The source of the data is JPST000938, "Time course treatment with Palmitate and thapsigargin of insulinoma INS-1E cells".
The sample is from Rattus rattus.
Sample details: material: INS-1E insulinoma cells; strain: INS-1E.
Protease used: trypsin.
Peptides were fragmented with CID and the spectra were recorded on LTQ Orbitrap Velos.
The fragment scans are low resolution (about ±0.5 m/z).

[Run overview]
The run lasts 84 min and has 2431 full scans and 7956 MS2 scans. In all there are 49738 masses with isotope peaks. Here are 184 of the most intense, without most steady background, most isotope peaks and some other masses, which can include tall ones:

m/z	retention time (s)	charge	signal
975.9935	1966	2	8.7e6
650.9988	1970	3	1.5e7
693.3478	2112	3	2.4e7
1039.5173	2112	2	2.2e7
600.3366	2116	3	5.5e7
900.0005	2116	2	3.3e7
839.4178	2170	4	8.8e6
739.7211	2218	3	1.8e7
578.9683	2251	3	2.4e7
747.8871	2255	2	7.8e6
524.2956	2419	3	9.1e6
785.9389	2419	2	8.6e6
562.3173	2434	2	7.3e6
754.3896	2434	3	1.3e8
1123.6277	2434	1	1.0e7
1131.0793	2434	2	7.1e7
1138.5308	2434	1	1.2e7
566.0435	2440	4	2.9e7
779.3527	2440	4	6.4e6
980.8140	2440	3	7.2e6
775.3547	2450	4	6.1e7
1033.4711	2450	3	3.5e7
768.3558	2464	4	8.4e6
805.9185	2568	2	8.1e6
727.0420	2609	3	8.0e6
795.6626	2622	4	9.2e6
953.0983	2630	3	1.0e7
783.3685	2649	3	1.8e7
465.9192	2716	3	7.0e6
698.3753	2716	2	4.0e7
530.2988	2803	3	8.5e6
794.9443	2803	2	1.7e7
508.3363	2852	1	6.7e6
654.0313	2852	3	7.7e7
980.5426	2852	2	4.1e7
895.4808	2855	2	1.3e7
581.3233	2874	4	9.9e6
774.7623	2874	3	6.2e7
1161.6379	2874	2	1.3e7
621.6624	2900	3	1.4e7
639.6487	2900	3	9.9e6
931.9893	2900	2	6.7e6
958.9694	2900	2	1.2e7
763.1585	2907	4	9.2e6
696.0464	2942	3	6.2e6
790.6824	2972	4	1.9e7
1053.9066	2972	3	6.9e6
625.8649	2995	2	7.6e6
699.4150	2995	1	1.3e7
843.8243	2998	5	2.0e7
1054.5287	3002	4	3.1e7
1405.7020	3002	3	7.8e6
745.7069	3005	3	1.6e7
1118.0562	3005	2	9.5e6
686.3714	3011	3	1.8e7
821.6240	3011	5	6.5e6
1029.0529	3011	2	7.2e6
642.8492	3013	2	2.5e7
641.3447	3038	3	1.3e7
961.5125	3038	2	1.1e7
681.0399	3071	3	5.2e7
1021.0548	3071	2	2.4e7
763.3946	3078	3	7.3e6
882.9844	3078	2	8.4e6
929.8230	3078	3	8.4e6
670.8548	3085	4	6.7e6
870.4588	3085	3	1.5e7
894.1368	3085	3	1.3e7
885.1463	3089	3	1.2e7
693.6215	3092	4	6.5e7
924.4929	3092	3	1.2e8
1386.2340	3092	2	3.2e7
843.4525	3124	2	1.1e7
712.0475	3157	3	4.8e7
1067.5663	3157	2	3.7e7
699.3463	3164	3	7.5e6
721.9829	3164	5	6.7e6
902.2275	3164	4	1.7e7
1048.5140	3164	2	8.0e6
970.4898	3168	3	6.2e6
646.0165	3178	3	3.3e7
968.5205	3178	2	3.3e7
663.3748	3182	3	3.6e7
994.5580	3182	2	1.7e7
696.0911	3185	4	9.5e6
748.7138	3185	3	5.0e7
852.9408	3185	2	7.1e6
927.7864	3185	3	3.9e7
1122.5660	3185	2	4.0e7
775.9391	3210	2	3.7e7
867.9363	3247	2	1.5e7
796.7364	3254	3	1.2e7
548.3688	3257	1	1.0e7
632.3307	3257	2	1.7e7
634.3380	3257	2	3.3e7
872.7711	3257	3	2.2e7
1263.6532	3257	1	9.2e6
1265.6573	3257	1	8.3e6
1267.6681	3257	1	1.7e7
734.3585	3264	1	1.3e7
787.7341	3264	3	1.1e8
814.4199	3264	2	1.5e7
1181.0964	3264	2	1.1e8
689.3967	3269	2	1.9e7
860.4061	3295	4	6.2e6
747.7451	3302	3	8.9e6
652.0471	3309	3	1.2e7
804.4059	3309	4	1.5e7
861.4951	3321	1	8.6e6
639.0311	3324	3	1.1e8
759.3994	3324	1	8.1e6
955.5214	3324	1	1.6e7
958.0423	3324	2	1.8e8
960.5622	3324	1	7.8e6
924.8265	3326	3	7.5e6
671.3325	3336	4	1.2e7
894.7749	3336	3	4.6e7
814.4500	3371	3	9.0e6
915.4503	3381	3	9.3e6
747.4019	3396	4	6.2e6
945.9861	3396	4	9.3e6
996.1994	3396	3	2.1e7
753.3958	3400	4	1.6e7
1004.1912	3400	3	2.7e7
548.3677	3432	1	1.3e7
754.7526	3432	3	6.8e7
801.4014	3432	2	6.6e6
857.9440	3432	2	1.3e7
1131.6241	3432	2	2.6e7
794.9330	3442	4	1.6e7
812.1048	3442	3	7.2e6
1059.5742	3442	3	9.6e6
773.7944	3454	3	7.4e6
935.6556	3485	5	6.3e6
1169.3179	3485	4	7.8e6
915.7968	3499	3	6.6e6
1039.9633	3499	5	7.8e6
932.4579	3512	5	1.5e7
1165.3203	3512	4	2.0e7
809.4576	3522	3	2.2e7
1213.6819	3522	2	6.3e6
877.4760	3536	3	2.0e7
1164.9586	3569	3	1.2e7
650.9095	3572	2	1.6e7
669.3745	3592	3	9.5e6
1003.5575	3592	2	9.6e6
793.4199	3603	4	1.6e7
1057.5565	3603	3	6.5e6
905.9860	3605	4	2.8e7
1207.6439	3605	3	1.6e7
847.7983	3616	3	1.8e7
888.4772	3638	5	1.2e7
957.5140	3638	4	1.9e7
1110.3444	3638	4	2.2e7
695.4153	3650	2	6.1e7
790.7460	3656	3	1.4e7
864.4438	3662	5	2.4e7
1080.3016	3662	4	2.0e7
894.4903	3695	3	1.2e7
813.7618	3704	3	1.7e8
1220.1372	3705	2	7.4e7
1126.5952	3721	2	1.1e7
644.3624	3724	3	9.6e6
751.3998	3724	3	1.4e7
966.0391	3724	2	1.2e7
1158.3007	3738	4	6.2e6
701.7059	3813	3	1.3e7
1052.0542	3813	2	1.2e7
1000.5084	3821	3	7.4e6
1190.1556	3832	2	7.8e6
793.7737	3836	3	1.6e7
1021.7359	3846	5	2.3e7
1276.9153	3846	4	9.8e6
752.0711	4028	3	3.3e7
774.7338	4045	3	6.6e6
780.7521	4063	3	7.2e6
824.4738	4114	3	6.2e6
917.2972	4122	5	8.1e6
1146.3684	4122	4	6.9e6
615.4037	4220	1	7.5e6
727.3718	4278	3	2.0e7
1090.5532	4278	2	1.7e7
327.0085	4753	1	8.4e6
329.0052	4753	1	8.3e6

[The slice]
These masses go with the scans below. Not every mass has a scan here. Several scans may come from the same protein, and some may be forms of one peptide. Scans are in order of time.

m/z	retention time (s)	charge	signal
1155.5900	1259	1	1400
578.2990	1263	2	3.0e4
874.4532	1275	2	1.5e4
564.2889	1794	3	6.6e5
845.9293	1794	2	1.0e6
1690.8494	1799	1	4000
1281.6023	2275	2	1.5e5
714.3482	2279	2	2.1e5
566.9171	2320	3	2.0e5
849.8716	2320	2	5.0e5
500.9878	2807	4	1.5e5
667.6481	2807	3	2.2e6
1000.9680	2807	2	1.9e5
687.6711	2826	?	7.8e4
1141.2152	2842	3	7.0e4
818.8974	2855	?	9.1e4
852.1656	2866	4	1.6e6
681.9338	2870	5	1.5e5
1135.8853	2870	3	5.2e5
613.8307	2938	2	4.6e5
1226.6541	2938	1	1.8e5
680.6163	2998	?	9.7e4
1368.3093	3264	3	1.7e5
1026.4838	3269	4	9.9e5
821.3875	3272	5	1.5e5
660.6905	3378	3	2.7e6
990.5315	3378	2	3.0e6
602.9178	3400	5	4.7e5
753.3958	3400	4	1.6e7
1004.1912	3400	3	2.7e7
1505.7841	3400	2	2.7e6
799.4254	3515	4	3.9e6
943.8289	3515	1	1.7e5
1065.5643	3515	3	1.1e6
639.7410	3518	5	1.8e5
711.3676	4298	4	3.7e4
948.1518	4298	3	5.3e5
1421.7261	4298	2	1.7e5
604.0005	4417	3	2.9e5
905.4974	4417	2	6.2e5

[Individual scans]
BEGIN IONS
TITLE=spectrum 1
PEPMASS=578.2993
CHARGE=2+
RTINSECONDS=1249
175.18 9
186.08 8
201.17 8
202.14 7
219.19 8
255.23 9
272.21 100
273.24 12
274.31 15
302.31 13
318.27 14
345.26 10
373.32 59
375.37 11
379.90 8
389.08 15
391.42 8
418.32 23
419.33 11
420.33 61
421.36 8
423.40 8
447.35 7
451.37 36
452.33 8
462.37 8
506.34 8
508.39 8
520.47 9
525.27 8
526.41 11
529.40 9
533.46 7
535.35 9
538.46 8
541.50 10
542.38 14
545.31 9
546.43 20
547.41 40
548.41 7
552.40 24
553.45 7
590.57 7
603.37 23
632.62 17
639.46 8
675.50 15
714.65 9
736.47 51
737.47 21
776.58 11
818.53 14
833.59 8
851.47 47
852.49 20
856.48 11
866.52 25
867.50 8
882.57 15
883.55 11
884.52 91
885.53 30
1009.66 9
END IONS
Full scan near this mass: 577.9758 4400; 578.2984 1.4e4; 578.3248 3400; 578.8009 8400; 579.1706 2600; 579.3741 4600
Best candidate: (itraq8)-DPSDYVR, probability 0.90
From: RNA-binding protein 42 (Rbm42, Q6AXT7, Rattus norvegicus)
Assigned peaks: b1 = 420.33 | y6 = 736.47 | y4 = 552.40 | y6 isotope = 737.47 | b5 = 882.57 | y2 = 274.31 | y4-NH3 = 535.35 | y1 = 175.18 | y5 = 639.46 | b1 isotope = 421.36 | y4 isotope = 553.45

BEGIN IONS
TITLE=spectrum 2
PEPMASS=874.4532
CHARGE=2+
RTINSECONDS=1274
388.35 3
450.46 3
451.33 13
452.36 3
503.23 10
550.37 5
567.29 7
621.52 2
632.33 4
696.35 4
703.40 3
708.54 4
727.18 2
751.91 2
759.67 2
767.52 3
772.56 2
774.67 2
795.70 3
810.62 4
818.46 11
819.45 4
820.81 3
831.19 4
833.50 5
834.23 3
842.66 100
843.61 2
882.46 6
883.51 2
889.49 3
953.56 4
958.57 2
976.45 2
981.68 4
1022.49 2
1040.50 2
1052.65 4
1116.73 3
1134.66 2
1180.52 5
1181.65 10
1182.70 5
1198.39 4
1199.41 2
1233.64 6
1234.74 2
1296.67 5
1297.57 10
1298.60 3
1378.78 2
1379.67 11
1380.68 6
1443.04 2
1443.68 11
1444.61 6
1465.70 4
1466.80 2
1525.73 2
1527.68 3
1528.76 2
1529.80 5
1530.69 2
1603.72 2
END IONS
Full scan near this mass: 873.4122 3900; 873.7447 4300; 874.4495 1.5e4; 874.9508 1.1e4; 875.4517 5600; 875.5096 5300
Best candidate: (itraq8)-M(ox)DEADASSAVK(itraq8), probability 0.99
From: TAR DNA-binding protein 43 (Tardbp, A0A8I6GLU8, Rattus norvegicus)
Assigned peaks: y1 = 451.33 | b10 = 1297.57 | y9 = 1181.65 | b2 = 567.29 | b5 = 882.46 | y9 isotope = 1182.70 | b9-H2O = 1180.52 | y10 = 1296.67 | y2 = 550.37 | b3 = 696.35 | y4 = 708.54 | b6 = 953.56 | y8 = 1052.65 | b9 = 1198.39 | y7 = 981.68 | b4 = 767.52 | b10 isotope = 1298.60 | b5 isotope = 883.51 | y3 = 621.52 | b7 = 1040.50 | b9 isotope = 1199.41 | b7-H2O = 1022.49

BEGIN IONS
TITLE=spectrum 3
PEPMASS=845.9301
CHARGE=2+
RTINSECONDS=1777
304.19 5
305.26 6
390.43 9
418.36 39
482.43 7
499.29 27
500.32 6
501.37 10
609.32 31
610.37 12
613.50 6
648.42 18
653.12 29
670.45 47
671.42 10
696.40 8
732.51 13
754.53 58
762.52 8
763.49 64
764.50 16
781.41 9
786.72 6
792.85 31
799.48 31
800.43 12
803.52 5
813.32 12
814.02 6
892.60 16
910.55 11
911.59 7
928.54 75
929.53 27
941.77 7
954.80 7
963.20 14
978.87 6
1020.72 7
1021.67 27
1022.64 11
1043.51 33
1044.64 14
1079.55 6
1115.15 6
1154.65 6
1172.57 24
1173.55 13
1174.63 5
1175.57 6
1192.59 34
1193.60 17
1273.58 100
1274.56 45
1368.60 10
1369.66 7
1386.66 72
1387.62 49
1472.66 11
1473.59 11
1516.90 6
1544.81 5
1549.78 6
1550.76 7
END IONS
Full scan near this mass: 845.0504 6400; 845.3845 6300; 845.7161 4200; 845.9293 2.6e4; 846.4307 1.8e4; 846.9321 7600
Best candidate: (itraq8)-LTEDEEGNPQVR, probability 0.99
From: Ac1164 (Pdhx, Q7TQ85, Rattus norvegicus)
Assigned peaks: y11 = 1273.58 | y8 = 928.54 | b4 = 763.49 | y6 = 670.45 | y11 isotope = 1274.56 | b1 = 418.36 | b8 = 1192.59 | y9 = 1043.51 | y7 = 799.48 | b6 = 1021.67 | y4 = 499.29 | y8 isotope = 929.53 | y10 = 1172.57 | b3 = 648.42 | b8 isotope = 1193.60 | b5 = 892.60 | b4 isotope = 764.50 | y9 isotope = 1044.64 | y10 isotope = 1173.55 | y7 isotope = 800.43 | b6 isotope = 1022.64 | y8-H2O = 910.55 | b2-H2O = 501.37 | y6 isotope = 671.42 | a1 = 390.43 | y7-H2O = 781.41 | y8-H2O isotope = 911.59 | y4-NH3 = 482.43 | b8-NH3 = 1175.57 | y4 isotope = 500.32 | y5 = 613.50 | y10-H2O = 1154.65 | b11 = 1516.90

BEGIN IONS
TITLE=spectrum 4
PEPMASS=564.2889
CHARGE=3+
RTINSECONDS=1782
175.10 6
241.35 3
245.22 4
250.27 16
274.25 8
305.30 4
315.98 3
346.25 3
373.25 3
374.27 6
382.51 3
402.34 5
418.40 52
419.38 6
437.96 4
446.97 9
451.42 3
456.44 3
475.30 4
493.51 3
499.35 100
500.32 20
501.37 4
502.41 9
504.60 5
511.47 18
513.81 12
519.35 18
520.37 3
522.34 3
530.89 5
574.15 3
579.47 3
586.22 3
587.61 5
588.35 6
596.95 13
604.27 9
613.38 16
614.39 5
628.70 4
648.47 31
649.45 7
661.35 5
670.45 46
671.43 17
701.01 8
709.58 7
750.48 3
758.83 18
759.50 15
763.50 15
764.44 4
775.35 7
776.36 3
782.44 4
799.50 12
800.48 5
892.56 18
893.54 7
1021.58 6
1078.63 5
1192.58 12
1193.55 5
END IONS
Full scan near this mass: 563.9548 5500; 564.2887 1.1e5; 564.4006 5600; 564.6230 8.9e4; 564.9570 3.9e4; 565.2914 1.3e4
The same neutral mass as scan 3, in a different charge state and at about the same time. Recurring here: that scan's b4, b5, b6, b8, y4, y5, y6 and y7.
Best candidate: (itraq8)-LTEDEEGNPQVR, probability 0.99
From: Ac1164 (Pdhx, Q7TQ85, Rattus norvegicus)
Assigned peaks: y4 = 499.35 | b1 = 418.40 | y6 = 670.45 | b3 = 648.47 | y4 isotope = 500.32 | b5 = 892.56 | b11^2 = 758.83 | b6^2 = 511.47 | b2 = 519.35 | y6 isotope = 671.43 | y5 = 613.38 | y4^2 = 250.27 | b4 = 763.50 | b8^2 = 596.95 | y7 = 799.50 | b8 = 1192.58 | b6-H2O^2 or b2-NH3 = 502.41 | b5^2 = 446.97 | y2 = 274.25 | b5 isotope = 893.54 | b3 isotope = 649.45 | b10^2 = 709.58 | y1 = 175.10 | b6 = 1021.58 | b1 isotope = 419.38 | b8 isotope = 1193.55 | y7 isotope = 800.48 | y3 = 402.34 | b7 = 1078.63 | b7-H2O^2 = 530.89 | y5 isotope = 614.39 | y7-NH3 = 782.44 | b4 isotope = 764.44 | y9^2 = 522.34 | b2 isotope = 520.37

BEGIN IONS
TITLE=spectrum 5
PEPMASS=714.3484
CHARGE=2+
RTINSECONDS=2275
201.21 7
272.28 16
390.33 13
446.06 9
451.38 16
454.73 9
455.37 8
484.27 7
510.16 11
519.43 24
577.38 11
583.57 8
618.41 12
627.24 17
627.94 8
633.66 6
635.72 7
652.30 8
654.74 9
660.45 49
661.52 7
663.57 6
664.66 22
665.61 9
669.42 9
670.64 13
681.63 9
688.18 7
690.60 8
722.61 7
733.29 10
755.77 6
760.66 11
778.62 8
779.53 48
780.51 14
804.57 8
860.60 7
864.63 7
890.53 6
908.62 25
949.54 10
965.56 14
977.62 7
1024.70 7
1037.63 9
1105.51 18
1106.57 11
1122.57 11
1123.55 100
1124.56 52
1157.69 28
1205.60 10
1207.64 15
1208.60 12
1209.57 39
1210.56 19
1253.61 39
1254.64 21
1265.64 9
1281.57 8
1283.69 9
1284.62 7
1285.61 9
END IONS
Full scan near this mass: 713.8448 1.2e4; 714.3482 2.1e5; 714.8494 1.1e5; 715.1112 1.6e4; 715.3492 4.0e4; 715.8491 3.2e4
Best candidate: (itraq8)-M(ox)IC(cam)ALDNDR, probability 0.35
From: Serine protease 50 (Prss50, D4A1L9, Rattus norvegicus), if the peptide is right
Assigned peaks: b8 = 1253.61 | y4 = 519.43 | b8 isotope = 1254.64 | b6 = 1024.70

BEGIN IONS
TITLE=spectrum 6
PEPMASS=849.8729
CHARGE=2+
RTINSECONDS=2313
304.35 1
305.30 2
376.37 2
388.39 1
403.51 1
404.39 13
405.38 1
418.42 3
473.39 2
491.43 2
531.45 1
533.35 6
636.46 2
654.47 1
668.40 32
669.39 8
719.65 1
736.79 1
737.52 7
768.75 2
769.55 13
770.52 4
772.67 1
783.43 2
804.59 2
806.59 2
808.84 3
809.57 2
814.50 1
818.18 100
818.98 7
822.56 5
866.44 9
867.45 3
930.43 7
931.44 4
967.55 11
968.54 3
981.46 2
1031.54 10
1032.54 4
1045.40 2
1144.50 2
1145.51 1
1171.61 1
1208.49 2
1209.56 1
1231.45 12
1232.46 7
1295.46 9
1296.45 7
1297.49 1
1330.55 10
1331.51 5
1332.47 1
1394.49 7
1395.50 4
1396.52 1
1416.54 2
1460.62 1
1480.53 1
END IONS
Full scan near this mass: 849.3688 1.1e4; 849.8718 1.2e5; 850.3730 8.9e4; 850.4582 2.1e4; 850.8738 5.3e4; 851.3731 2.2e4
Best candidate: (itraq8)-VSYDM(ox)DGFC(cam)ER, probability 0.99
From: Unconventional myosin-Ie (Myo1e, Q63356, Rattus norvegicus)
Assigned peaks: y5 = 668.40 | b1 = 404.39 | b4 = 769.55 | b6 = 1031.54 | y10 = 1295.46 | y5 isotope = 669.39 | y7 = 930.43 | y10 isotope = 1296.45 | b6 isotope = 1032.54 | b4 isotope = 770.52 | y7 isotope = 931.44 | a1 = 376.37 | b1 isotope = 405.38

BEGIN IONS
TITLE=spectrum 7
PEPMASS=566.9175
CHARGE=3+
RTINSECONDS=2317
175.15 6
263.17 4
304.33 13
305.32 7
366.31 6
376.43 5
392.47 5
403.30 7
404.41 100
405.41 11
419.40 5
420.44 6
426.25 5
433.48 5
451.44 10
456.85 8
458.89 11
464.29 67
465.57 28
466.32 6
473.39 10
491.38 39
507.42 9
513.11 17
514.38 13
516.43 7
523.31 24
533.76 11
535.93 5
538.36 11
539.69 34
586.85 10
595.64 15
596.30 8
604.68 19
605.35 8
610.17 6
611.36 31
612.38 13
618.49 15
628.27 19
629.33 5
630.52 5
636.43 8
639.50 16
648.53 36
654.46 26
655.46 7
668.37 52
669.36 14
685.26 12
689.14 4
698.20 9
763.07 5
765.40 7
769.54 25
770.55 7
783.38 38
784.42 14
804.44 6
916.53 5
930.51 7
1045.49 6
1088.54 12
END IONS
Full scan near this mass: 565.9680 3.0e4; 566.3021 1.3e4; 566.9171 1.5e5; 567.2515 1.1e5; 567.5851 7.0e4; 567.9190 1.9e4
Same neutral mass as scan 6, at another charge and at about the same time. Shared peaks include scan 6's b1, b4, y5 and y7.
Best candidate: (itraq8)-VSYDM(ox)DGFC(cam)ER, probability 0.99
From: Unconventional myosin-Ie (Myo1e, Q63356, Rattus norvegicus)
Assigned peaks: b1 = 404.41 | y3 = 464.29 | y5 = 668.37 | b2 = 491.38 | y6 = 783.38 | y10^2 = 648.53 | y4 = 611.36 | y7^2 = 465.57 | b3 = 654.46 | b4 = 769.54 | y8^2 = 523.31 | y9^2 = 604.68 | y10-H2O^2 = 639.50 | b8^2 = 618.49 | y6 isotope = 784.42 | y5 isotope = 669.36 | y2 = 304.33 | y8-H2O^2 = 514.38 | y4 isotope = 612.38 | b7 = 1088.54 | b5^2 = 458.89 | b1 isotope = 405.41 | b2-H2O = 473.39 | b6-H2O^2 = 507.42 | y7-H2O^2 = 456.85 | b3-H2O = 636.43 | b3 isotope = 655.46 | y6-H2O = 765.40 | y7 = 930.51 | b6^2 = 516.43 | b4 isotope = 770.55 | y1 = 175.15 | y8 = 1045.49 | b5 = 916.53 | b7-H2O^2 = 535.93 | y6^2 = 392.47 | a1 = 376.43 | b10^2 = 763.07

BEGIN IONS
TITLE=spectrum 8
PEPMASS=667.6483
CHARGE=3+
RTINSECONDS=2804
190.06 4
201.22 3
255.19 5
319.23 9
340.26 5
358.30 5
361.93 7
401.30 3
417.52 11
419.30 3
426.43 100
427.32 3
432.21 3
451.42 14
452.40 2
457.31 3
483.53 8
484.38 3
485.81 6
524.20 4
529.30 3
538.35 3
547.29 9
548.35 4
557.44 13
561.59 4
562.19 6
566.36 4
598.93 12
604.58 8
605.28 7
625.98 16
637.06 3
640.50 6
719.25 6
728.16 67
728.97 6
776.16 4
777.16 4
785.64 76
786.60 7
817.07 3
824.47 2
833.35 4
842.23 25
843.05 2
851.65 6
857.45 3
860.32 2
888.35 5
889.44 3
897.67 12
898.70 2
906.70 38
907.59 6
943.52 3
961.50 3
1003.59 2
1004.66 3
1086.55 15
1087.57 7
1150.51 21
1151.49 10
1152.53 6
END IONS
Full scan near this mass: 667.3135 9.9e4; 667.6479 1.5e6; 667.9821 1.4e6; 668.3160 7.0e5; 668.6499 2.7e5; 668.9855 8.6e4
Best candidate: (ac)-M(ox)ELDFGHFDERDK(itraq8), probability 0.99
From: Neuronal migration protein doublecortin (Dcx, Q9ESI7, Rattus norvegicus)
Assigned peaks: y4^2 = 426.43 | y10^2 = 785.64 | y9^2 = 728.16 | y12^2 = 906.70 | y11^2 = 842.23 | b9 = 1150.51 | y7^2 = 625.98 | y1 = 451.42 | y6^2 = 557.44 | y12-H2O^3 = 598.93 | y12-H2O^2 = 897.67 | b9 isotope = 1151.49 | b2 = 319.23 | b4 = 547.29 | b10^2 = 640.50 | y4 = 851.65 | b7 = 888.35 | b1 = 190.06 | b4 isotope = 548.35 | y2 = 566.36 | b7 isotope = 889.44 | b3 = 432.21 | b4-H2O = 529.30 | y1 isotope = 452.40

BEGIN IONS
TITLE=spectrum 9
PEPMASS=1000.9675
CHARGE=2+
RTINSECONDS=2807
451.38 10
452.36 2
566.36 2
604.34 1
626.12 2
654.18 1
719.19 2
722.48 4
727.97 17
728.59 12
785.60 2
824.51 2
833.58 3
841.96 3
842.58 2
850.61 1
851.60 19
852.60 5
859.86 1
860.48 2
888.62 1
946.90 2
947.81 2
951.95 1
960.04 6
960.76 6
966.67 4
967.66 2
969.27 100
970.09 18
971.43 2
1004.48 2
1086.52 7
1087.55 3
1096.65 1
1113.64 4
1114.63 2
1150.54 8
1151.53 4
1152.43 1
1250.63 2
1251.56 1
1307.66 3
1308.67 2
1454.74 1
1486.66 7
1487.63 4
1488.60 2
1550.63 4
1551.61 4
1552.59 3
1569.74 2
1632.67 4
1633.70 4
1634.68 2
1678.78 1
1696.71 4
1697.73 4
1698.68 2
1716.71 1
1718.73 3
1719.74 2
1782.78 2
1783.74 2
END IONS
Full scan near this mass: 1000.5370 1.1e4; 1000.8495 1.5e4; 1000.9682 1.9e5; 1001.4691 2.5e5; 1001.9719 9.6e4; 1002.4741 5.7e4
The same neutral mass as scan 8, in a different charge state and at about the same time. Recurring here: scan 8's b9, y1, y2, y4, y7^2, y9^2 and y11^2.
Best candidate: (ac)-M(ox)ELDFGHFDERDK(itraq8), probability 0.99
From: Neuronal migration protein doublecortin (Dcx, Q9ESI7, Rattus norvegicus)
Assigned peaks: y4 = 851.60 | y9^2 = 727.97 | y1 = 451.38 | b9 = 1150.54 | y4 isotope = 852.60 | b12 = 1550.63 | b9 isotope = 1151.53 | y6 = 1113.64 | y3 = 722.48 | y5 = 966.67 | y8 = 1307.66 | y4-H2O = 833.58 | y11^2 = 841.96 | y8 isotope = 1308.67 | y5 isotope = 967.66 | y6 isotope = 1114.63 | y7^2 = 626.12 | y2 = 566.36 | y1 isotope = 452.36

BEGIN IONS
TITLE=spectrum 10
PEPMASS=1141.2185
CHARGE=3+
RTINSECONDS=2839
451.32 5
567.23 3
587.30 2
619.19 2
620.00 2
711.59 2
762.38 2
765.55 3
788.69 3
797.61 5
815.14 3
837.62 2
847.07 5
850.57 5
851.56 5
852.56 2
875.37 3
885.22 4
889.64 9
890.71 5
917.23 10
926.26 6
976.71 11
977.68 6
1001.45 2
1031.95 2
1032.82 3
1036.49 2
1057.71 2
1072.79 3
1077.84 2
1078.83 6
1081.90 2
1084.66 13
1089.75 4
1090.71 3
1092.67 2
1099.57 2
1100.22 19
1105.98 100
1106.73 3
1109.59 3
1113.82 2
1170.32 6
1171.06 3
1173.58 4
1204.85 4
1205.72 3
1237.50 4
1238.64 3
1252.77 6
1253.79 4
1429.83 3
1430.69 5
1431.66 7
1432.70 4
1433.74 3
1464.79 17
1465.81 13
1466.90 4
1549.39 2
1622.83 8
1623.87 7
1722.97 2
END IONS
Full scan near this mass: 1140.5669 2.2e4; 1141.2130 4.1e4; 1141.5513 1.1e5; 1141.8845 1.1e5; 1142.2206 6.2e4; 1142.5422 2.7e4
Best candidate: (itraq8)-M(ox)DETGM(diox)VHC(cam)DTAVGTPDYISPEVLK(itraq8), probability 0.50; else (itraq8)-MDETGM(diox)VH(ox)C(cam)DTAVGTPDYISPEVLK(itraq8), probability 0.25
The doubt is over which residue is modified.
From: Rho-associated protein kinase 2 (Rock2, Q62868, Rattus norvegicus), if the peptide is right
Assigned peaks (first sequence): y10 = 1464.79 | y10 isotope = 1465.81 | y17^2 = 1084.66 | y6 = 976.71 | y5 = 889.64 | y12 = 1622.83 | y12 isotope = 1623.87 | y6 isotope = 977.68 | y8 = 1252.77 | y1 = 451.32 | y5 isotope = 890.71 | y7 = 1089.75 | y8 isotope = 1253.79 | b2 = 567.23 | y7 isotope = 1090.71 | b23^2 = 1429.83

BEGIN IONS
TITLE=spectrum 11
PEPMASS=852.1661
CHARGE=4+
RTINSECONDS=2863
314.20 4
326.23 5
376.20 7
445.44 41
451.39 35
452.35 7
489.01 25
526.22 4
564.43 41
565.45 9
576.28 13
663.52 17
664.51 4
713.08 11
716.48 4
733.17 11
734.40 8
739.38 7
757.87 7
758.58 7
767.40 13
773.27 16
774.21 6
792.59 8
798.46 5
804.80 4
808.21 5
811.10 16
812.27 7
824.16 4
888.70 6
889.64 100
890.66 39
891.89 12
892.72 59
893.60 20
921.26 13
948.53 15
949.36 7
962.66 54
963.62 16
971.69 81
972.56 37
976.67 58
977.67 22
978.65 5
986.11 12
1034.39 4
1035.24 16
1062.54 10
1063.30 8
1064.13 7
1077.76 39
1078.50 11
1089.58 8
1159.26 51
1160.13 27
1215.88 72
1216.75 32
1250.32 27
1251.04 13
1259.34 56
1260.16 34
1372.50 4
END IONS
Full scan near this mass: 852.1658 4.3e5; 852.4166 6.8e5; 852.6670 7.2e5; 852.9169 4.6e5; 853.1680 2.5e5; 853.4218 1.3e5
Best candidate: (itraq8)-M(ox)DETGM(ox)VHC(cam)DTAVGTPDYISPEVLK(itraq8), probability 0.99
From: Rho-associated protein kinase 2 (Rock2, Q62868, Rattus norvegicus)
Assigned peaks: y5 = 889.64 | b15^2 = 971.69 | b19^2 = 1215.88 | b13^2 = 892.72 | y6 = 976.67 | b20^2 = 1259.34 | b15-H2O^2 = 962.66 | b18^2 = 1159.26 | y5^2 = 445.44 | y2 = 564.43 | b17^2 = 1077.76 | y5 isotope = 890.66 | y1 = 451.39 | b20-H2O^2 = 1250.32 | y6^2 = 489.01 | y6 isotope = 977.67 | y3 = 663.52 | b14^2 = 921.26 | y10^2 = 733.17 | y2 isotope = 565.45 | y4 = 792.59 | b1 = 452.35 | y3 isotope = 664.51

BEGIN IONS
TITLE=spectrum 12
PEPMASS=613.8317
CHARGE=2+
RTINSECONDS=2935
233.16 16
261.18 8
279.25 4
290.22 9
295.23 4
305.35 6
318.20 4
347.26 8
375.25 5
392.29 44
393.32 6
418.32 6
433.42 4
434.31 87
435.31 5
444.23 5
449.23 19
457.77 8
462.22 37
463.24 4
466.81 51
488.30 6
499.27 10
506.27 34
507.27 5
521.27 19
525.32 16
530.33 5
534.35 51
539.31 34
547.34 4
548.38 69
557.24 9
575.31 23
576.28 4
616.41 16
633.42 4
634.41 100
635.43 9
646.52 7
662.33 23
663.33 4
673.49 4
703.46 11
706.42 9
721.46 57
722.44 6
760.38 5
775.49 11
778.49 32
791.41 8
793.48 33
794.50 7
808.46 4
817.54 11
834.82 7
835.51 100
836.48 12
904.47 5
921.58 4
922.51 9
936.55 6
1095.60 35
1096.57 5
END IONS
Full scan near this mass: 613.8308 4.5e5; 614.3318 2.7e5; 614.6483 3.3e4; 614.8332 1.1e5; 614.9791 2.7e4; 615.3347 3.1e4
Best candidate: (itraq8)-ESLSGGPYL, probability 0.99
From: N(alpha)-acetyltransferase 38, NatC auxiliary subunit (Naa38, A0ABK0LJ99, Rattus norvegicus)
Assigned peaks: b3 = 634.41 | b6 = 835.51 | b1 = 434.31 | b4 = 721.46 | y3 = 392.29 | b8 = 1095.60 | y5 = 506.27 | y8 = 793.48 | b5 = 778.49 | y6-H2O = 575.31 | y4 = 449.23 | b2 = 521.27 | b3-H2O = 616.41 | b6 isotope = 836.48 | b4-H2O = 703.46 | b6-H2O = 817.54 | y8-H2O = 775.49 | y7 = 706.42 | b3 isotope = 635.43 | y8 isotope = 794.50 | y3 isotope = 393.32 | b4 isotope = 722.44 | y5-H2O = 488.30 | b1 isotope = 435.31 | y3-NH3 = 375.25 | b8 isotope = 1096.57 | y5 isotope = 507.27 | b5-H2O = 760.38 | y2 = 295.23 | y6-H2O isotope = 576.28

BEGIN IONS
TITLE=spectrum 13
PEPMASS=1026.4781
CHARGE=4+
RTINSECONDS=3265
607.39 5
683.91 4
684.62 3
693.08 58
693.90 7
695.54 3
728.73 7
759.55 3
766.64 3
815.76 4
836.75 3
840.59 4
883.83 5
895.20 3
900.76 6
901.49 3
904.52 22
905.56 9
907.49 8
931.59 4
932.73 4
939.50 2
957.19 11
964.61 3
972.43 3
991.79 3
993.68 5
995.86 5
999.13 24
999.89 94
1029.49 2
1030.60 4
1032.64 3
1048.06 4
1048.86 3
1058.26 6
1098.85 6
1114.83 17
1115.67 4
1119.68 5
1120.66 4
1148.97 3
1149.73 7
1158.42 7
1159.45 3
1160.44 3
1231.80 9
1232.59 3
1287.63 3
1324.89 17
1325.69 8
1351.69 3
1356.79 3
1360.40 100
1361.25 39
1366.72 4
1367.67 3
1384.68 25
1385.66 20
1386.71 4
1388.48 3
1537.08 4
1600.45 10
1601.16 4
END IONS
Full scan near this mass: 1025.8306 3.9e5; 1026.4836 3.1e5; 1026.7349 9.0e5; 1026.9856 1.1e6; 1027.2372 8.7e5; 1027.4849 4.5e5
Best candidate: (itraq8)-DAGSYLM(ox)M(ox)EHVTGALSDLSFGEAPPASQPSLSSEER, probability 0.90
From: Glycogenin-1 (Gyg1, O08730, Rattus norvegicus)
Assigned peaks: b23^2 = 1360.40 | y13^2 = 693.08 | y13 = 1384.68 | y8 = 904.52 | y13 isotope = 1385.66 | b22^2 = 1324.89 | b18^2 = 1114.83 | b15^2 = 957.19 | b28^2 = 1600.45 | y8 isotope = 905.56 | b20^2 = 1231.80 | y10 = 1119.68 | y13-H2O = 1366.72 | y10 isotope = 1120.66 | y9 = 1032.64 | y12 = 1287.63

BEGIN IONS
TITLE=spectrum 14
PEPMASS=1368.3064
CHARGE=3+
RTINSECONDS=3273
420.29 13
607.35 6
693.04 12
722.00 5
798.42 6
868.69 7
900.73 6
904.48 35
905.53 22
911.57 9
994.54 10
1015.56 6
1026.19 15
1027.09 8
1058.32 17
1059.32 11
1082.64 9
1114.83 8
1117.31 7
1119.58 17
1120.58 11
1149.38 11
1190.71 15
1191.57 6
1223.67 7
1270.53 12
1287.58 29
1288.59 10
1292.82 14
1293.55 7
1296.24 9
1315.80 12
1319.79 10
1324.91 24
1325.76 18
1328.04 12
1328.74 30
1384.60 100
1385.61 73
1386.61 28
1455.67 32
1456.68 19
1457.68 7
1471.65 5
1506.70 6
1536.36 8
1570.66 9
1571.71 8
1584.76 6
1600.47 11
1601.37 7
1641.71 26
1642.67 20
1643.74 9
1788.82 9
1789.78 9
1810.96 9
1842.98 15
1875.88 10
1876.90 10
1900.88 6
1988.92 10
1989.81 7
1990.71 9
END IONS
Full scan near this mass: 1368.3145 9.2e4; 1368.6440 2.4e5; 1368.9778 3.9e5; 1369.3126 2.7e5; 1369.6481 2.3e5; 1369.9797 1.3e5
Same neutral mass as scan 13, at another charge and at about the same time. Recurring here: scan 13's b18^2, b22^2, b28^2, y8, y10, y12, y13 and y13^2.
Best candidate: (itraq8)-DAGSYLM(ox)M(ox)EHVTGALSDLSFGEAPPASQPSLSSEER, probability 0.98
From: Glycogenin-1 (Gyg1, O08730, Rattus norvegicus)
Assigned peaks: y13 = 1384.60 | y13 isotope = 1385.61 | y8 = 904.48 | y14 = 1455.67 | y12 = 1287.58 | y16 = 1641.71 | b22^2 = 1324.91 | y8 isotope = 905.53 | y16 isotope = 1642.67 | y14 isotope = 1456.68 | y10 = 1119.58 | b7 or b17^2 = 1058.32 | y11 = 1190.71 | b1 = 420.29 | y13^2 = 693.04 | b22-H2O^2 = 1315.80 | y12-NH3 = 1270.53 | b28^2 = 1600.47 | y10 isotope = 1120.58 | y19 = 1988.92 | y12 isotope = 1288.59 | y18 isotope = 1876.90 | y18 = 1875.88 | y17 = 1788.82 | b11 = 1570.66 | y17 isotope = 1789.78 | b6 = 911.57 | b18^2 = 1114.83 | b11 isotope = 1571.71 | b27^2 = 1536.36 | y19 isotope = 1989.81 | b5 = 798.42 | y11 isotope = 1191.57 | y15 = 1584.76 | y9-NH3 = 1015.56 | b14^2 = 900.73 | b34^2 = 1900.88 | b10 = 1471.65

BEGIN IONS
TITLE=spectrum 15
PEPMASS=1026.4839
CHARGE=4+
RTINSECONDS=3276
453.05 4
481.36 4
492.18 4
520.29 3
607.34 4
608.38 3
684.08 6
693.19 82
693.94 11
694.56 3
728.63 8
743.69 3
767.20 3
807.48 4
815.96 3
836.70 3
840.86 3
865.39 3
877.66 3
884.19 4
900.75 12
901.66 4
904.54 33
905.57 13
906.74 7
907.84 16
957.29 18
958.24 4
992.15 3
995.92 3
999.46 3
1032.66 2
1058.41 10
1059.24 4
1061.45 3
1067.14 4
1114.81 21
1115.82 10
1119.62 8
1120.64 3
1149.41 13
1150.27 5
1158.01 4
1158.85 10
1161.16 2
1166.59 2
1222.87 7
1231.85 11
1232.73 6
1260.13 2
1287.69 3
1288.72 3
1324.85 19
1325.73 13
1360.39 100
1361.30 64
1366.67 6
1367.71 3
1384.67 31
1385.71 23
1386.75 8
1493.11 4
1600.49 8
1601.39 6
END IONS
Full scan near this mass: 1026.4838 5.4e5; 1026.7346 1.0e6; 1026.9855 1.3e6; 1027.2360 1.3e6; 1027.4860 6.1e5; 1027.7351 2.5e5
The same neutral mass as scan 14, in a different charge state and at about the same time. Shared peaks include that scan's b18^2, b22^2, b28^2, y8, y10, y12, y13 and y13^2.
Best candidate: (itraq8)-DAGSYLM(ox)M(ox)EHVTGALSDLSFGEAPPASQPSLSSEER, probability 0.98
From: Glycogenin-1 (Gyg1, O08730, Rattus norvegicus)
Assigned peaks: b23^2 = 1360.39 | y13^2 = 693.19 | y8 = 904.54 | y13 = 1384.67 | y13 isotope = 1385.71 | b18^2 = 1114.81 | b22^2 = 1324.85 | b15^2 = 957.29 | b19-H2O^2 = 1149.41 | y8 isotope = 905.57 | b14^2 = 900.75 | b20^2 = 1231.85 | b7 or b17^2 = 1058.41 | y10 = 1119.62 | b28^2 = 1600.49 | y13-H2O = 1366.67 | y7 = 807.48 | y5 = 607.34 | b19^2 = 1158.01 | y12 = 1287.69 | y10 isotope = 1120.64 | y12 isotope = 1288.72 | b21^2 = 1260.13 | y9 = 1032.66

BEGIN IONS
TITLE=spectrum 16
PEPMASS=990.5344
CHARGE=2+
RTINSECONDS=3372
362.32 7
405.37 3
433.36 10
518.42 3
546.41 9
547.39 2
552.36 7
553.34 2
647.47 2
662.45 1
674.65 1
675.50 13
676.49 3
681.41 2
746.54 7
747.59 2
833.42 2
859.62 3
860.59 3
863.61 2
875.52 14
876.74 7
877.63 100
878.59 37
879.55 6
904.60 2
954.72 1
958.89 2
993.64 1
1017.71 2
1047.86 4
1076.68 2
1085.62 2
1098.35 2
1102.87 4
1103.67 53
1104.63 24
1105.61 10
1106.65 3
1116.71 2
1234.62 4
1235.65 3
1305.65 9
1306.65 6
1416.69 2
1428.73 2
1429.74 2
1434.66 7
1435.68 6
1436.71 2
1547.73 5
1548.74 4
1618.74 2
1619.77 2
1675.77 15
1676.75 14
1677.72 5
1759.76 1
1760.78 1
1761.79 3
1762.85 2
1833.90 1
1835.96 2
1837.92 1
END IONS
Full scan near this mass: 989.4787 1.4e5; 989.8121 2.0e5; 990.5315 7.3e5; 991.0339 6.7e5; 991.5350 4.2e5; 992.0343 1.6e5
Best candidate: (itraq8)-GAIEAELDPVEYTLR, probability 0.99
From: Ribonuclease P protein subunit p20 (Pop7, D3ZQJ2, Rattus norvegicus)
Assigned peaks: y7 = 877.63 | b8 = 1103.67 | y7 isotope = 878.59 | b8 isotope = 1104.63 | b6 = 875.52 | b4 = 675.50 | y9 = 1105.61 | b2 = 433.36 | y11 = 1305.65 | b3 = 546.41 | y4 = 552.36 | b1 = 362.32 | y12 = 1434.66 | b5 = 746.54 | y12 isotope = 1435.68 | y11 isotope = 1306.65 | y13 = 1547.73 | y10 = 1234.62 | y13 isotope = 1548.74 | y9 isotope = 1106.65 | a2 = 405.37 | a3 = 518.42 | b4 isotope = 676.49 | y10 isotope = 1235.65 | y7-NH3 = 860.59 | y7-H2O = 859.62 | y14 = 1618.74 | b11 = 1428.73 | y12-H2O = 1416.69 | b5 isotope = 747.59 | y14 isotope = 1619.77 | b3 isotope = 547.39 | y5 = 681.41 | y4 isotope = 553.34 | b8-H2O = 1085.62 | b11 isotope = 1429.74

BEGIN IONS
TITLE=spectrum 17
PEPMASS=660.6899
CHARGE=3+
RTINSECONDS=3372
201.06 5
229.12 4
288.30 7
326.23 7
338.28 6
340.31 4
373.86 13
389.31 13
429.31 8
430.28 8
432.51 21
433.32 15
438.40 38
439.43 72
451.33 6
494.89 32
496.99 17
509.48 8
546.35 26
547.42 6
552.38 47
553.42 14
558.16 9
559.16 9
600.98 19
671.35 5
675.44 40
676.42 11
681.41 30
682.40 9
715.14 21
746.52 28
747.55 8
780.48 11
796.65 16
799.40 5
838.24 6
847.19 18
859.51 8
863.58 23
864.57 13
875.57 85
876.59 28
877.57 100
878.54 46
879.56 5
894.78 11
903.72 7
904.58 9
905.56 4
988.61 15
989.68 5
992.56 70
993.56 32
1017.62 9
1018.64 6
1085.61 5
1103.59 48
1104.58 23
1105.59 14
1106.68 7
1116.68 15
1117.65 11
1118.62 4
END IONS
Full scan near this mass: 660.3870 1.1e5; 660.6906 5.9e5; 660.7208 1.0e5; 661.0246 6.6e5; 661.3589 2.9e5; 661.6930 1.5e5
The same neutral mass as scan 16, in a different charge state and at about the same time. Shared peaks include scan 16's b3, b4, b5, b6, b8, y4, y5 and y7.
Best candidate: (itraq8)-GAIEAELDPVEYTLR, probability 0.99
From: Ribonuclease P protein subunit p20 (Pop7, D3ZQJ2, Rattus norvegicus)
Assigned peaks: y7 = 877.57 | b6 = 875.57 | y7^2 = 439.43 | y8 = 992.56 | b8 = 1103.59 | y4 = 552.38 | y7 isotope = 878.54 | b4 = 675.44 | b6^2 = 438.40 | b7^2 = 494.89 | y8 isotope = 993.56 | y5 = 681.41 | b6 isotope = 876.59 | b5 = 746.52 | b3 = 546.35 | b8 isotope = 1104.58 | b11^2 = 715.14 | b9^2 = 600.98 | b13^2 = 847.19 | y8^2 = 496.99 | b12^2 = 796.65 | b7 = 988.61 | y3 = 389.31 | b5^2 = 373.86 | y6 = 780.48 | b4 isotope = 676.42 | y5 isotope = 682.40 | b5 isotope = 747.55 | y7-H2O = 859.51 | y2 = 288.30 | b14^2 = 903.72 | b3 isotope = 547.42 | b4^2 = 338.28 | b8-H2O = 1085.61 | b7 isotope = 989.68

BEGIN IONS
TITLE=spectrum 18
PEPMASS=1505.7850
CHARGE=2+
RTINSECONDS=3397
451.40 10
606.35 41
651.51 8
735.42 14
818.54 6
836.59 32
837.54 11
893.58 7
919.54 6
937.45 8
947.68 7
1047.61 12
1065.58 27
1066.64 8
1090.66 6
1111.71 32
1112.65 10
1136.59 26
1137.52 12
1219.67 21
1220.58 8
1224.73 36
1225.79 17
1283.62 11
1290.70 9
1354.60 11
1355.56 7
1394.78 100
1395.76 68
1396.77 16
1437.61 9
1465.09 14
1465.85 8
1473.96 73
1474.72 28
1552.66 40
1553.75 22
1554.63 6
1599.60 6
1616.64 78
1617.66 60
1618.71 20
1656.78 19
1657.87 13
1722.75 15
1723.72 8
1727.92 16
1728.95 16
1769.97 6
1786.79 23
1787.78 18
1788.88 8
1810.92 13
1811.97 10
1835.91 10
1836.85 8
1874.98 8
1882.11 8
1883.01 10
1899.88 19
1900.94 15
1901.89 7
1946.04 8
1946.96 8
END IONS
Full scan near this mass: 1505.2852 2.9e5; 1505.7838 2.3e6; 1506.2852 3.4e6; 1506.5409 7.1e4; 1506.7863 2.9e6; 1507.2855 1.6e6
Best candidate: (itraq8)-SVDETTQAM(ox)AFDGIIFQGQSLK(itraq8), probability 0.99
From: Splicing factor U2AF subunit (U2af2, F2Z3T9, Rattus norvegicus)
Assigned peaks: y10 = 1394.78 | b12 = 1616.64 | y10 isotope = 1395.76 | b12 isotope = 1617.66 | b3 = 606.35 | y8 = 1224.73 | y5 = 836.59 | y7 = 1111.71 | b7 = 1065.58 | b8 = 1136.59 | b14 = 1786.79 | b15 = 1899.88 | b13-NH3 or y12 = 1656.78 | b14 isotope = 1787.78 | y8 isotope = 1225.79 | y13 = 1727.92 | y13 isotope = 1728.95 | b15 isotope = 1900.94 | b4 = 735.42 | b8 isotope = 1137.52 | b7-H2O = 1047.61 | b9 = 1283.62 | y5 isotope = 837.54 | b10 = 1354.60 | y1 = 451.40 | y7 isotope = 1112.65 | y15 = 1946.04 | y15 isotope = 1946.96 | b6 = 937.45 | y14 = 1874.98 | y3 = 651.51 | b15-H2O = 1882.11 | b7 isotope = 1066.64 | b10 isotope = 1355.56 | y6-NH3 = 947.68 | b12-NH3 = 1599.60 | b14-NH3 = 1769.97 | b6-H2O = 919.54

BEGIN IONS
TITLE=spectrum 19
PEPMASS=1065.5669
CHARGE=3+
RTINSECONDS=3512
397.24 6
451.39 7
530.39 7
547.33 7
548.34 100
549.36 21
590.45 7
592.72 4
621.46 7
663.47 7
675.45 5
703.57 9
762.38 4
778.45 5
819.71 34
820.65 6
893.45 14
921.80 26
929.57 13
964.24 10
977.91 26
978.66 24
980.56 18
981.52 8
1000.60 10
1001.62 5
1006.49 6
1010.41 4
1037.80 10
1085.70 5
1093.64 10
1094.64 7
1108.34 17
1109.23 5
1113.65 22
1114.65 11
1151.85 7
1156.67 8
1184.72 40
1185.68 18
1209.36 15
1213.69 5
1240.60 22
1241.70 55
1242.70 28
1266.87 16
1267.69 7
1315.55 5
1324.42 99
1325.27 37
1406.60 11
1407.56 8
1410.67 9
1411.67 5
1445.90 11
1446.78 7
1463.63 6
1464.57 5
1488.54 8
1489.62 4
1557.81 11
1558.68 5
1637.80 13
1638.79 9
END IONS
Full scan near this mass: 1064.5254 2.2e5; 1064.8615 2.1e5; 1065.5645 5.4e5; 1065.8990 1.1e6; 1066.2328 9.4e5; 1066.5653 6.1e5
Best candidate: (itraq8)-ERIPEALAGPPSDFGLFLSDDDPK(itraq8), probability 0.99
From: Talin 1 (Tln1, A0A8I6ABG6, Rattus norvegicus)
Assigned peaks: y2 = 548.34 | b22^2 = 1324.42 | b9 = 1241.70 | b8 = 1184.72 | b13^2 = 819.71 | b9 isotope = 1242.70 | b16^2 or y15^2 = 977.91 | b7 = 1113.65 | y8 = 1240.60 | y2 isotope = 549.36 | y6 = 980.56 | b8 isotope = 1185.68 | b18^2 = 1108.34 | b21^2 = 1266.87 | b20^2 = 1209.36 | y5 = 893.45 | b5 = 929.57 | b13 = 1637.80 | y11 = 1557.81 | b7 isotope = 1114.65 | b6 = 1000.60 | y7 = 1093.64 | b3 = 703.57 | y10 = 1410.67 | b13 isotope = 1638.79 | y6 isotope = 981.52 | a8 = 1156.67 | b19^2 = 1151.85 | y2-H2O = 530.39 | y7^2 = 547.33 | y3 = 663.47 | b2 = 590.45 | y7 isotope = 1094.64 | y1 = 451.39 | y16^2 = 1006.49 | a3 = 675.45 | y4 = 778.45 | y10 isotope = 1411.67 | a9 = 1213.69 | a7 = 1085.70 | b6 isotope = 1001.62 | y11 isotope = 1558.68 | b12^2 = 762.38

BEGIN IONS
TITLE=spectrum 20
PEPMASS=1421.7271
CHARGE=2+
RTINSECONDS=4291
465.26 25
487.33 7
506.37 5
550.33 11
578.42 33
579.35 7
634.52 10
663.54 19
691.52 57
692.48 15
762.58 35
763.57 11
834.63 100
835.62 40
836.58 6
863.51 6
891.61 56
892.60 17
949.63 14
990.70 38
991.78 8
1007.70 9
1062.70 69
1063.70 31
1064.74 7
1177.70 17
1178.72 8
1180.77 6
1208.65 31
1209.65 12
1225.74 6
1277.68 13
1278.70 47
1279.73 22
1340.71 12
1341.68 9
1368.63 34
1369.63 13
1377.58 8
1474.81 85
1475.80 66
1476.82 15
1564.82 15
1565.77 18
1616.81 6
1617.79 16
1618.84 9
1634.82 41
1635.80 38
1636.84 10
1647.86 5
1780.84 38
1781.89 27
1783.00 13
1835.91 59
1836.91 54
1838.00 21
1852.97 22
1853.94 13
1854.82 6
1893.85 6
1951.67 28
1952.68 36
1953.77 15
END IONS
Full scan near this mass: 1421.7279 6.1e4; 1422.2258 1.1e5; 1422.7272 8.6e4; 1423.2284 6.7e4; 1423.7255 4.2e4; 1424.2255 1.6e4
Best candidate: (itraq8)-C(cam)LIAEVW(diox)C(cam)PVTDLDSIQFALR, probability 0.90
From: V-type proton ATPase 116 kDa subunit a 1 (Atp6v0a1, P25286, Rattus norvegicus)
Assigned peaks: y7 = 834.63 | y13 = 1474.81 | y9 = 1062.70 | y13 isotope = 1475.80 | b3 = 691.52 | b5 = 891.61 | y11 = 1278.70 | y14 = 1634.82 | y7 isotope = 835.62 | b6 = 990.70 | b12 = 1780.84 | y14 isotope = 1635.80 | b4 = 762.58 | b8 = 1368.63 | b2 = 578.42 | y9 isotope = 1063.70 | b7 = 1208.65 | b12 isotope = 1781.89 | b1 = 465.26 | y11 isotope = 1279.73 | y15 = 1852.97 | a3 = 663.54 | y10 = 1177.70 | b5 isotope = 892.60 | y14-NH3 = 1617.79 | b10 = 1564.82 | b3 isotope = 692.48 | y8 = 949.63 | b8 isotope = 1369.63 | y15 isotope = 1853.94 | b7 isotope = 1209.65 | a8 = 1340.71 | b4 isotope = 763.57 | a2 = 550.33 | y5 = 634.52 | y14-NH3 isotope = 1618.84 | y12 = 1377.58 | b6 isotope = 991.78 | y10 isotope = 1178.72 | b2 isotope = 579.35 | b13 = 1893.85 | y14-H2O = 1616.81 | a5 = 863.51 | b11-H2O = 1647.86 | y4 = 506.37

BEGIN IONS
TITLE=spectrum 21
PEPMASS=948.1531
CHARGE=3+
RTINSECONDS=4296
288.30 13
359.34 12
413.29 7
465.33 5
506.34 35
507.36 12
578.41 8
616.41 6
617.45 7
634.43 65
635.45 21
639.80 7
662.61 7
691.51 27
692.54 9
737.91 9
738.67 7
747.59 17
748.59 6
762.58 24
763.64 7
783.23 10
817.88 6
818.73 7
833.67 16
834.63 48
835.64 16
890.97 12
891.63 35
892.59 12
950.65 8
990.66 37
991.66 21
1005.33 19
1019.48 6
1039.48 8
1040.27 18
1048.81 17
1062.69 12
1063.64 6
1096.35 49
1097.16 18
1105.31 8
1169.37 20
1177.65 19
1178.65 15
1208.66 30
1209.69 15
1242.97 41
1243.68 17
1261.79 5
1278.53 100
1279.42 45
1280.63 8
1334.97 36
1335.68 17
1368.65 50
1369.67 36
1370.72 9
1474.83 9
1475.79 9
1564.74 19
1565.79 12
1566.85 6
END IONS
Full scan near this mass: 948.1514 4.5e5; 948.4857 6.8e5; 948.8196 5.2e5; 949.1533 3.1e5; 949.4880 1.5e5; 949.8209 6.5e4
The same neutral mass as scan 20, at another charge and at about the same time. The peaks in common include that scan's b8, b10, y4, y5, y7, y9, y10 and y13.
Best candidate: (itraq8)-C(cam)LIAEVW(diox)C(cam)PVTDLDSIQFALR, probability 0.90
From: V-type proton ATPase 116 kDa subunit a 1 (Atp6v0a1, P25286, Rattus norvegicus)
Assigned peaks: b19^2 or y11 = 1278.53 | y5 = 634.43 | b8 = 1368.65 | b16-H2O^2 = 1096.35 | y7 = 834.63 | b18^2 = 1242.97 | b6 = 990.66 | b20^2 = 1334.97 | b8 isotope = 1369.67 | b5 = 891.63 | y4 = 506.34 | b7 = 1208.66 | b3 = 691.51 | b4 = 762.58 | b6 isotope = 991.66 | y5 isotope = 635.45 | b17^2 = 1169.37 | b10 = 1564.74 | b14^2 = 1005.33 | y10 = 1177.65 | y6 = 747.59 | b15^2 = 1048.81 | b11^2 = 833.67 | y7 isotope = 835.64 | y10 isotope = 1178.65 | b7 isotope = 1209.69 | y2 = 288.30 | b10 isotope = 1565.79 | b5 isotope = 892.59 | b12^2 = 890.97 | y9 = 1062.69 | y4 isotope = 507.36 | y3 = 359.34 | b10^2 = 783.23 | y13^2 = 737.91 | y13 = 1474.83 | y13 isotope = 1475.79 | b3 isotope = 692.54 | b16^2 = 1105.31 | b15-H2O^2 = 1039.48 | b2 = 578.41 | b4 isotope = 763.64 | y11^2 = 639.80 | y5-NH3 = 617.45 | y14^2 = 817.88 | y6 isotope = 748.59 | y9 isotope = 1063.64 | y5-H2O = 616.41 | y11-NH3 = 1261.79 | b1 = 465.33

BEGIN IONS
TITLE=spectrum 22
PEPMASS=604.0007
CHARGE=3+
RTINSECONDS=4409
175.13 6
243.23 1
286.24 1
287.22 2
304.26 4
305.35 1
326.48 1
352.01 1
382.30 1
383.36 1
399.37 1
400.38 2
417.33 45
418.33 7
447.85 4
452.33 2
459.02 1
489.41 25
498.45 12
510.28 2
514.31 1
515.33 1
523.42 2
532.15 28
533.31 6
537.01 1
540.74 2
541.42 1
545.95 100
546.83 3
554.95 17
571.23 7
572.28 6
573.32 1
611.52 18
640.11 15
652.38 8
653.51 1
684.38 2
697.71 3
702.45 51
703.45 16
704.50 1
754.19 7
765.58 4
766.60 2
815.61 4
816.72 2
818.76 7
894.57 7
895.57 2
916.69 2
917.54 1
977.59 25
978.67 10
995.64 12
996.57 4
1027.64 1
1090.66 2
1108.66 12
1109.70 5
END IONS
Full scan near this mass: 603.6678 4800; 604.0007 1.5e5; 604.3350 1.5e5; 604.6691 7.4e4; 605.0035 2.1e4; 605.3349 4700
Best candidate: (itraq8)-FAELETILGDIER, probability 0.99
From: Crooked neck-like protein 1 (Crnkl1, P63155, Rattus norvegicus)
Assigned peaks: b7-H2O^2 = 545.95 | y6 = 702.45 | y3 = 417.33 | y4 = 532.15 | b6-H2O^2 = 489.41 | b6-H2O = 977.59 | b8^2 = 611.52 | b7^2 = 554.95 | y6 isotope = 703.45 | b9^2 = 640.11 | b6 = 995.64 | b6^2 = 498.45 | b7 = 1108.66 | b6-H2O isotope = 978.67 | b3 = 652.38 | b11^2 = 754.19 | b12^2 = 818.76 | b5 = 894.57 | y3 isotope = 418.33 | y1 = 175.13 | y4 isotope = 533.31 | b7 isotope = 1109.70 | b4 = 765.58 | y2 = 304.26 | b5^2 = 447.85 | y7 = 815.61 | b6 isotope = 996.57 | b10^2 = 697.71 | b5 isotope = 895.57 | b1 = 452.33 | y6-H2O = 684.38 | y8 = 916.69 | b4 isotope = 766.60 | y7 isotope = 816.72 | y8 isotope = 917.54 | b3 isotope = 653.51

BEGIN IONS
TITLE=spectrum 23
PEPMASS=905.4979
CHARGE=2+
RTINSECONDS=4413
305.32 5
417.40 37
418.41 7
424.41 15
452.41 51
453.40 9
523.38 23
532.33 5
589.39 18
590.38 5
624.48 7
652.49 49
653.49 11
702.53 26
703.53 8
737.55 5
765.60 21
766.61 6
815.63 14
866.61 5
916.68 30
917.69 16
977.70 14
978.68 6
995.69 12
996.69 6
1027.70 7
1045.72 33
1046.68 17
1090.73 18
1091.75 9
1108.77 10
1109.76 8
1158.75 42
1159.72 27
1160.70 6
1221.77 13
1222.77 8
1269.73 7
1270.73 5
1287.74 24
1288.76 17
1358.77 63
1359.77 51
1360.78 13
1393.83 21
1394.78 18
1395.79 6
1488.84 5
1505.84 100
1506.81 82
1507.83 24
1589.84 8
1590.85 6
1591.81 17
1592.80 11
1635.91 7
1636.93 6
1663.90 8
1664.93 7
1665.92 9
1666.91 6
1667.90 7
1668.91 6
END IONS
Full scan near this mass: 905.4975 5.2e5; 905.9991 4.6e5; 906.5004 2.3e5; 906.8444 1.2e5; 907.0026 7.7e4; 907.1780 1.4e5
Same neutral mass as scan 22, at another charge and at about the same time. Recurring here: that scan's b4, b6, b7, y3, y4, y6, y7 and y8.
Best candidate: (itraq8)-FAELETILGDIER, probability 0.99
From: Crooked neck-like protein 1 (Crnkl1, P63155, Rattus norvegicus)
Assigned peaks: y12 = 1358.77 | b1 = 452.41 | y12 isotope = 1359.77 | b3 = 652.49 | y10 = 1158.75 | y3 = 417.40 | y9 = 1045.72 | y8 = 916.68 | y10 isotope = 1159.72 | y6 = 702.53 | y11 = 1287.74 | b2 = 523.38 | b10 = 1393.83 | b4 = 765.60 | y5 = 589.39 | b10 isotope = 1394.78 | b7-H2O = 1090.73 | y11 isotope = 1288.76 | y9 isotope = 1046.68 | y8 isotope = 917.69 | a1 = 424.41 | b6-H2O = 977.70 | y7 = 815.63 | b8 = 1221.77 | b6 = 995.69 | b3 isotope = 653.49 | b7 = 1108.77 | b7-H2O isotope = 1091.75 | b1 isotope = 453.40 | b7 isotope = 1109.76 | b8 isotope = 1222.77 | y6 isotope = 703.53 | y3 isotope = 418.41 | b12 = 1635.91 | y9-H2O = 1027.70 | a3 = 624.48 | y11-H2O = 1269.73 | b12 isotope = 1636.93 | b6-H2O isotope = 978.68 | b4 isotope = 766.61 | b6 isotope = 996.69 | b11-H2O = 1488.84 | y5 isotope = 590.38 | y4 = 532.33 | a5 = 866.61 | a4 = 737.55

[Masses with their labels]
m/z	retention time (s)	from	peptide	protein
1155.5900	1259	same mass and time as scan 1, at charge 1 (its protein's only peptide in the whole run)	(itraq8)-DPSDYVR	Rbm42 (rests on one peptide)
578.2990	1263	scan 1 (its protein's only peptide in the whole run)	(itraq8)-DPSDYVR	Rbm42 (rests on one peptide)
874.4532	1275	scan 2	(itraq8)-M(ox)DEADASSAVK(itraq8)	Tardbp
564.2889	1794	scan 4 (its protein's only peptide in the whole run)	(itraq8)-LTEDEEGNPQVR	Pdhx (rests on one peptide)
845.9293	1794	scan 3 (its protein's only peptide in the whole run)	(itraq8)-LTEDEEGNPQVR	Pdhx (rests on one peptide)
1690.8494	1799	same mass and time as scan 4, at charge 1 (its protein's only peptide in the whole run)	(itraq8)-LTEDEEGNPQVR	Pdhx (rests on one peptide)
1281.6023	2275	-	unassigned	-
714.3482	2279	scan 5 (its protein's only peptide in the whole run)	(itraq8)-M(ox)IC(cam)ALDNDR (only a guess)	Prss50, if the peptide is right (rests on one peptide)
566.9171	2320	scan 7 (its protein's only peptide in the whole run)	(itraq8)-VSYDM(ox)DGFC(cam)ER	Myo1e (rests on one peptide)
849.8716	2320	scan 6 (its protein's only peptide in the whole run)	(itraq8)-VSYDM(ox)DGFC(cam)ER	Myo1e (rests on one peptide)
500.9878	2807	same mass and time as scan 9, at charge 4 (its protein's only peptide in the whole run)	(ac)-M(ox)ELDFGHFDERDK(itraq8)	Dcx (rests on one peptide)
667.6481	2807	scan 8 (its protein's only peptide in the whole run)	(ac)-M(ox)ELDFGHFDERDK(itraq8)	Dcx (rests on one peptide)
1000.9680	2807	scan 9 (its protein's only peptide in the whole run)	(ac)-M(ox)ELDFGHFDERDK(itraq8)	Dcx (rests on one peptide)
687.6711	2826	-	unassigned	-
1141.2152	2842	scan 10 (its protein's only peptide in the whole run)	(itraq8)-M(ox)DETGM(diox)VHC(cam)DTAVGTPDYISPEVLK(itraq8) (uncertain)	Rock2, if the peptide is right (rests on one peptide)
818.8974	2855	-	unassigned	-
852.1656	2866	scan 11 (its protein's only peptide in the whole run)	(itraq8)-M(ox)DETGM(ox)VHC(cam)DTAVGTPDYISPEVLK(itraq8)	Rock2 (rests on one peptide)
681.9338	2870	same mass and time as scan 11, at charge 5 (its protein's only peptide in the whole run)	(itraq8)-M(ox)DETGM(ox)VHC(cam)DTAVGTPDYISPEVLK(itraq8)	Rock2 (rests on one peptide)
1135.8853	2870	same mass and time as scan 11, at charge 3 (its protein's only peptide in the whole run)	(itraq8)-M(ox)DETGM(ox)VHC(cam)DTAVGTPDYISPEVLK(itraq8)	Rock2 (rests on one peptide)
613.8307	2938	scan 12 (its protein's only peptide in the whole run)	(itraq8)-ESLSGGPYL	Naa38 (rests on one peptide)
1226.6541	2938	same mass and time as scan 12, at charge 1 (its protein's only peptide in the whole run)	(itraq8)-ESLSGGPYL	Naa38 (rests on one peptide)
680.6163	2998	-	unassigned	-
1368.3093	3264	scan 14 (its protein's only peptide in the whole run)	(itraq8)-DAGSYLM(ox)M(ox)EHVTGALSDLSFGEAPPASQPSLSSEER	Gyg1 (rests on one peptide)
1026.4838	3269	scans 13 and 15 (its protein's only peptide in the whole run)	(itraq8)-DAGSYLM(ox)M(ox)EHVTGALSDLSFGEAPPASQPSLSSEER	Gyg1 (rests on one peptide)
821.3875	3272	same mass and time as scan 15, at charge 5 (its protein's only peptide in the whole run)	(itraq8)-DAGSYLM(ox)M(ox)EHVTGALSDLSFGEAPPASQPSLSSEER	Gyg1 (rests on one peptide)
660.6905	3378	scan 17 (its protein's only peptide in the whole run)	(itraq8)-GAIEAELDPVEYTLR	Pop7 (rests on one peptide)
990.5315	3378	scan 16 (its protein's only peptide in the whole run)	(itraq8)-GAIEAELDPVEYTLR	Pop7 (rests on one peptide)
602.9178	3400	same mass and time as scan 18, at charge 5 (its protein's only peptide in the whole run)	(itraq8)-SVDETTQAM(ox)AFDGIIFQGQSLK(itraq8)	U2af2 (rests on one peptide)
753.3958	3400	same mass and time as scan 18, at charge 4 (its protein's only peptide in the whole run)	(itraq8)-SVDETTQAM(ox)AFDGIIFQGQSLK(itraq8)	U2af2 (rests on one peptide)
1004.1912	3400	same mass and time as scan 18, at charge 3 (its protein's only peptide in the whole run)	(itraq8)-SVDETTQAM(ox)AFDGIIFQGQSLK(itraq8)	U2af2 (rests on one peptide)
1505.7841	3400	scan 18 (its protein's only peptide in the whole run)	(itraq8)-SVDETTQAM(ox)AFDGIIFQGQSLK(itraq8)	U2af2 (rests on one peptide)
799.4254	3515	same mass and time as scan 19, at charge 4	(itraq8)-ERIPEALAGPPSDFGLFLSDDDPK(itraq8)	Tln1
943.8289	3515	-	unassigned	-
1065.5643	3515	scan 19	(itraq8)-ERIPEALAGPPSDFGLFLSDDDPK(itraq8)	Tln1
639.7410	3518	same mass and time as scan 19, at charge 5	(itraq8)-ERIPEALAGPPSDFGLFLSDDDPK(itraq8)	Tln1
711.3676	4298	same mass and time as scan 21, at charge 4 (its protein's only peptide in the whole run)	(itraq8)-C(cam)LIAEVW(diox)C(cam)PVTDLDSIQFALR	Atp6v0a1 (rests on one peptide)
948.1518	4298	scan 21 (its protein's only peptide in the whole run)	(itraq8)-C(cam)LIAEVW(diox)C(cam)PVTDLDSIQFALR	Atp6v0a1 (rests on one peptide)
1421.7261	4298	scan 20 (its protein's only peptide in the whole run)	(itraq8)-C(cam)LIAEVW(diox)C(cam)PVTDLDSIQFALR	Atp6v0a1 (rests on one peptide)
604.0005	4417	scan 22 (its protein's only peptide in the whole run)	(itraq8)-FAELETILGDIER	Crnkl1 (rests on one peptide)
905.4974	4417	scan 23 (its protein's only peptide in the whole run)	(itraq8)-FAELETILGDIER	Crnkl1 (rests on one peptide)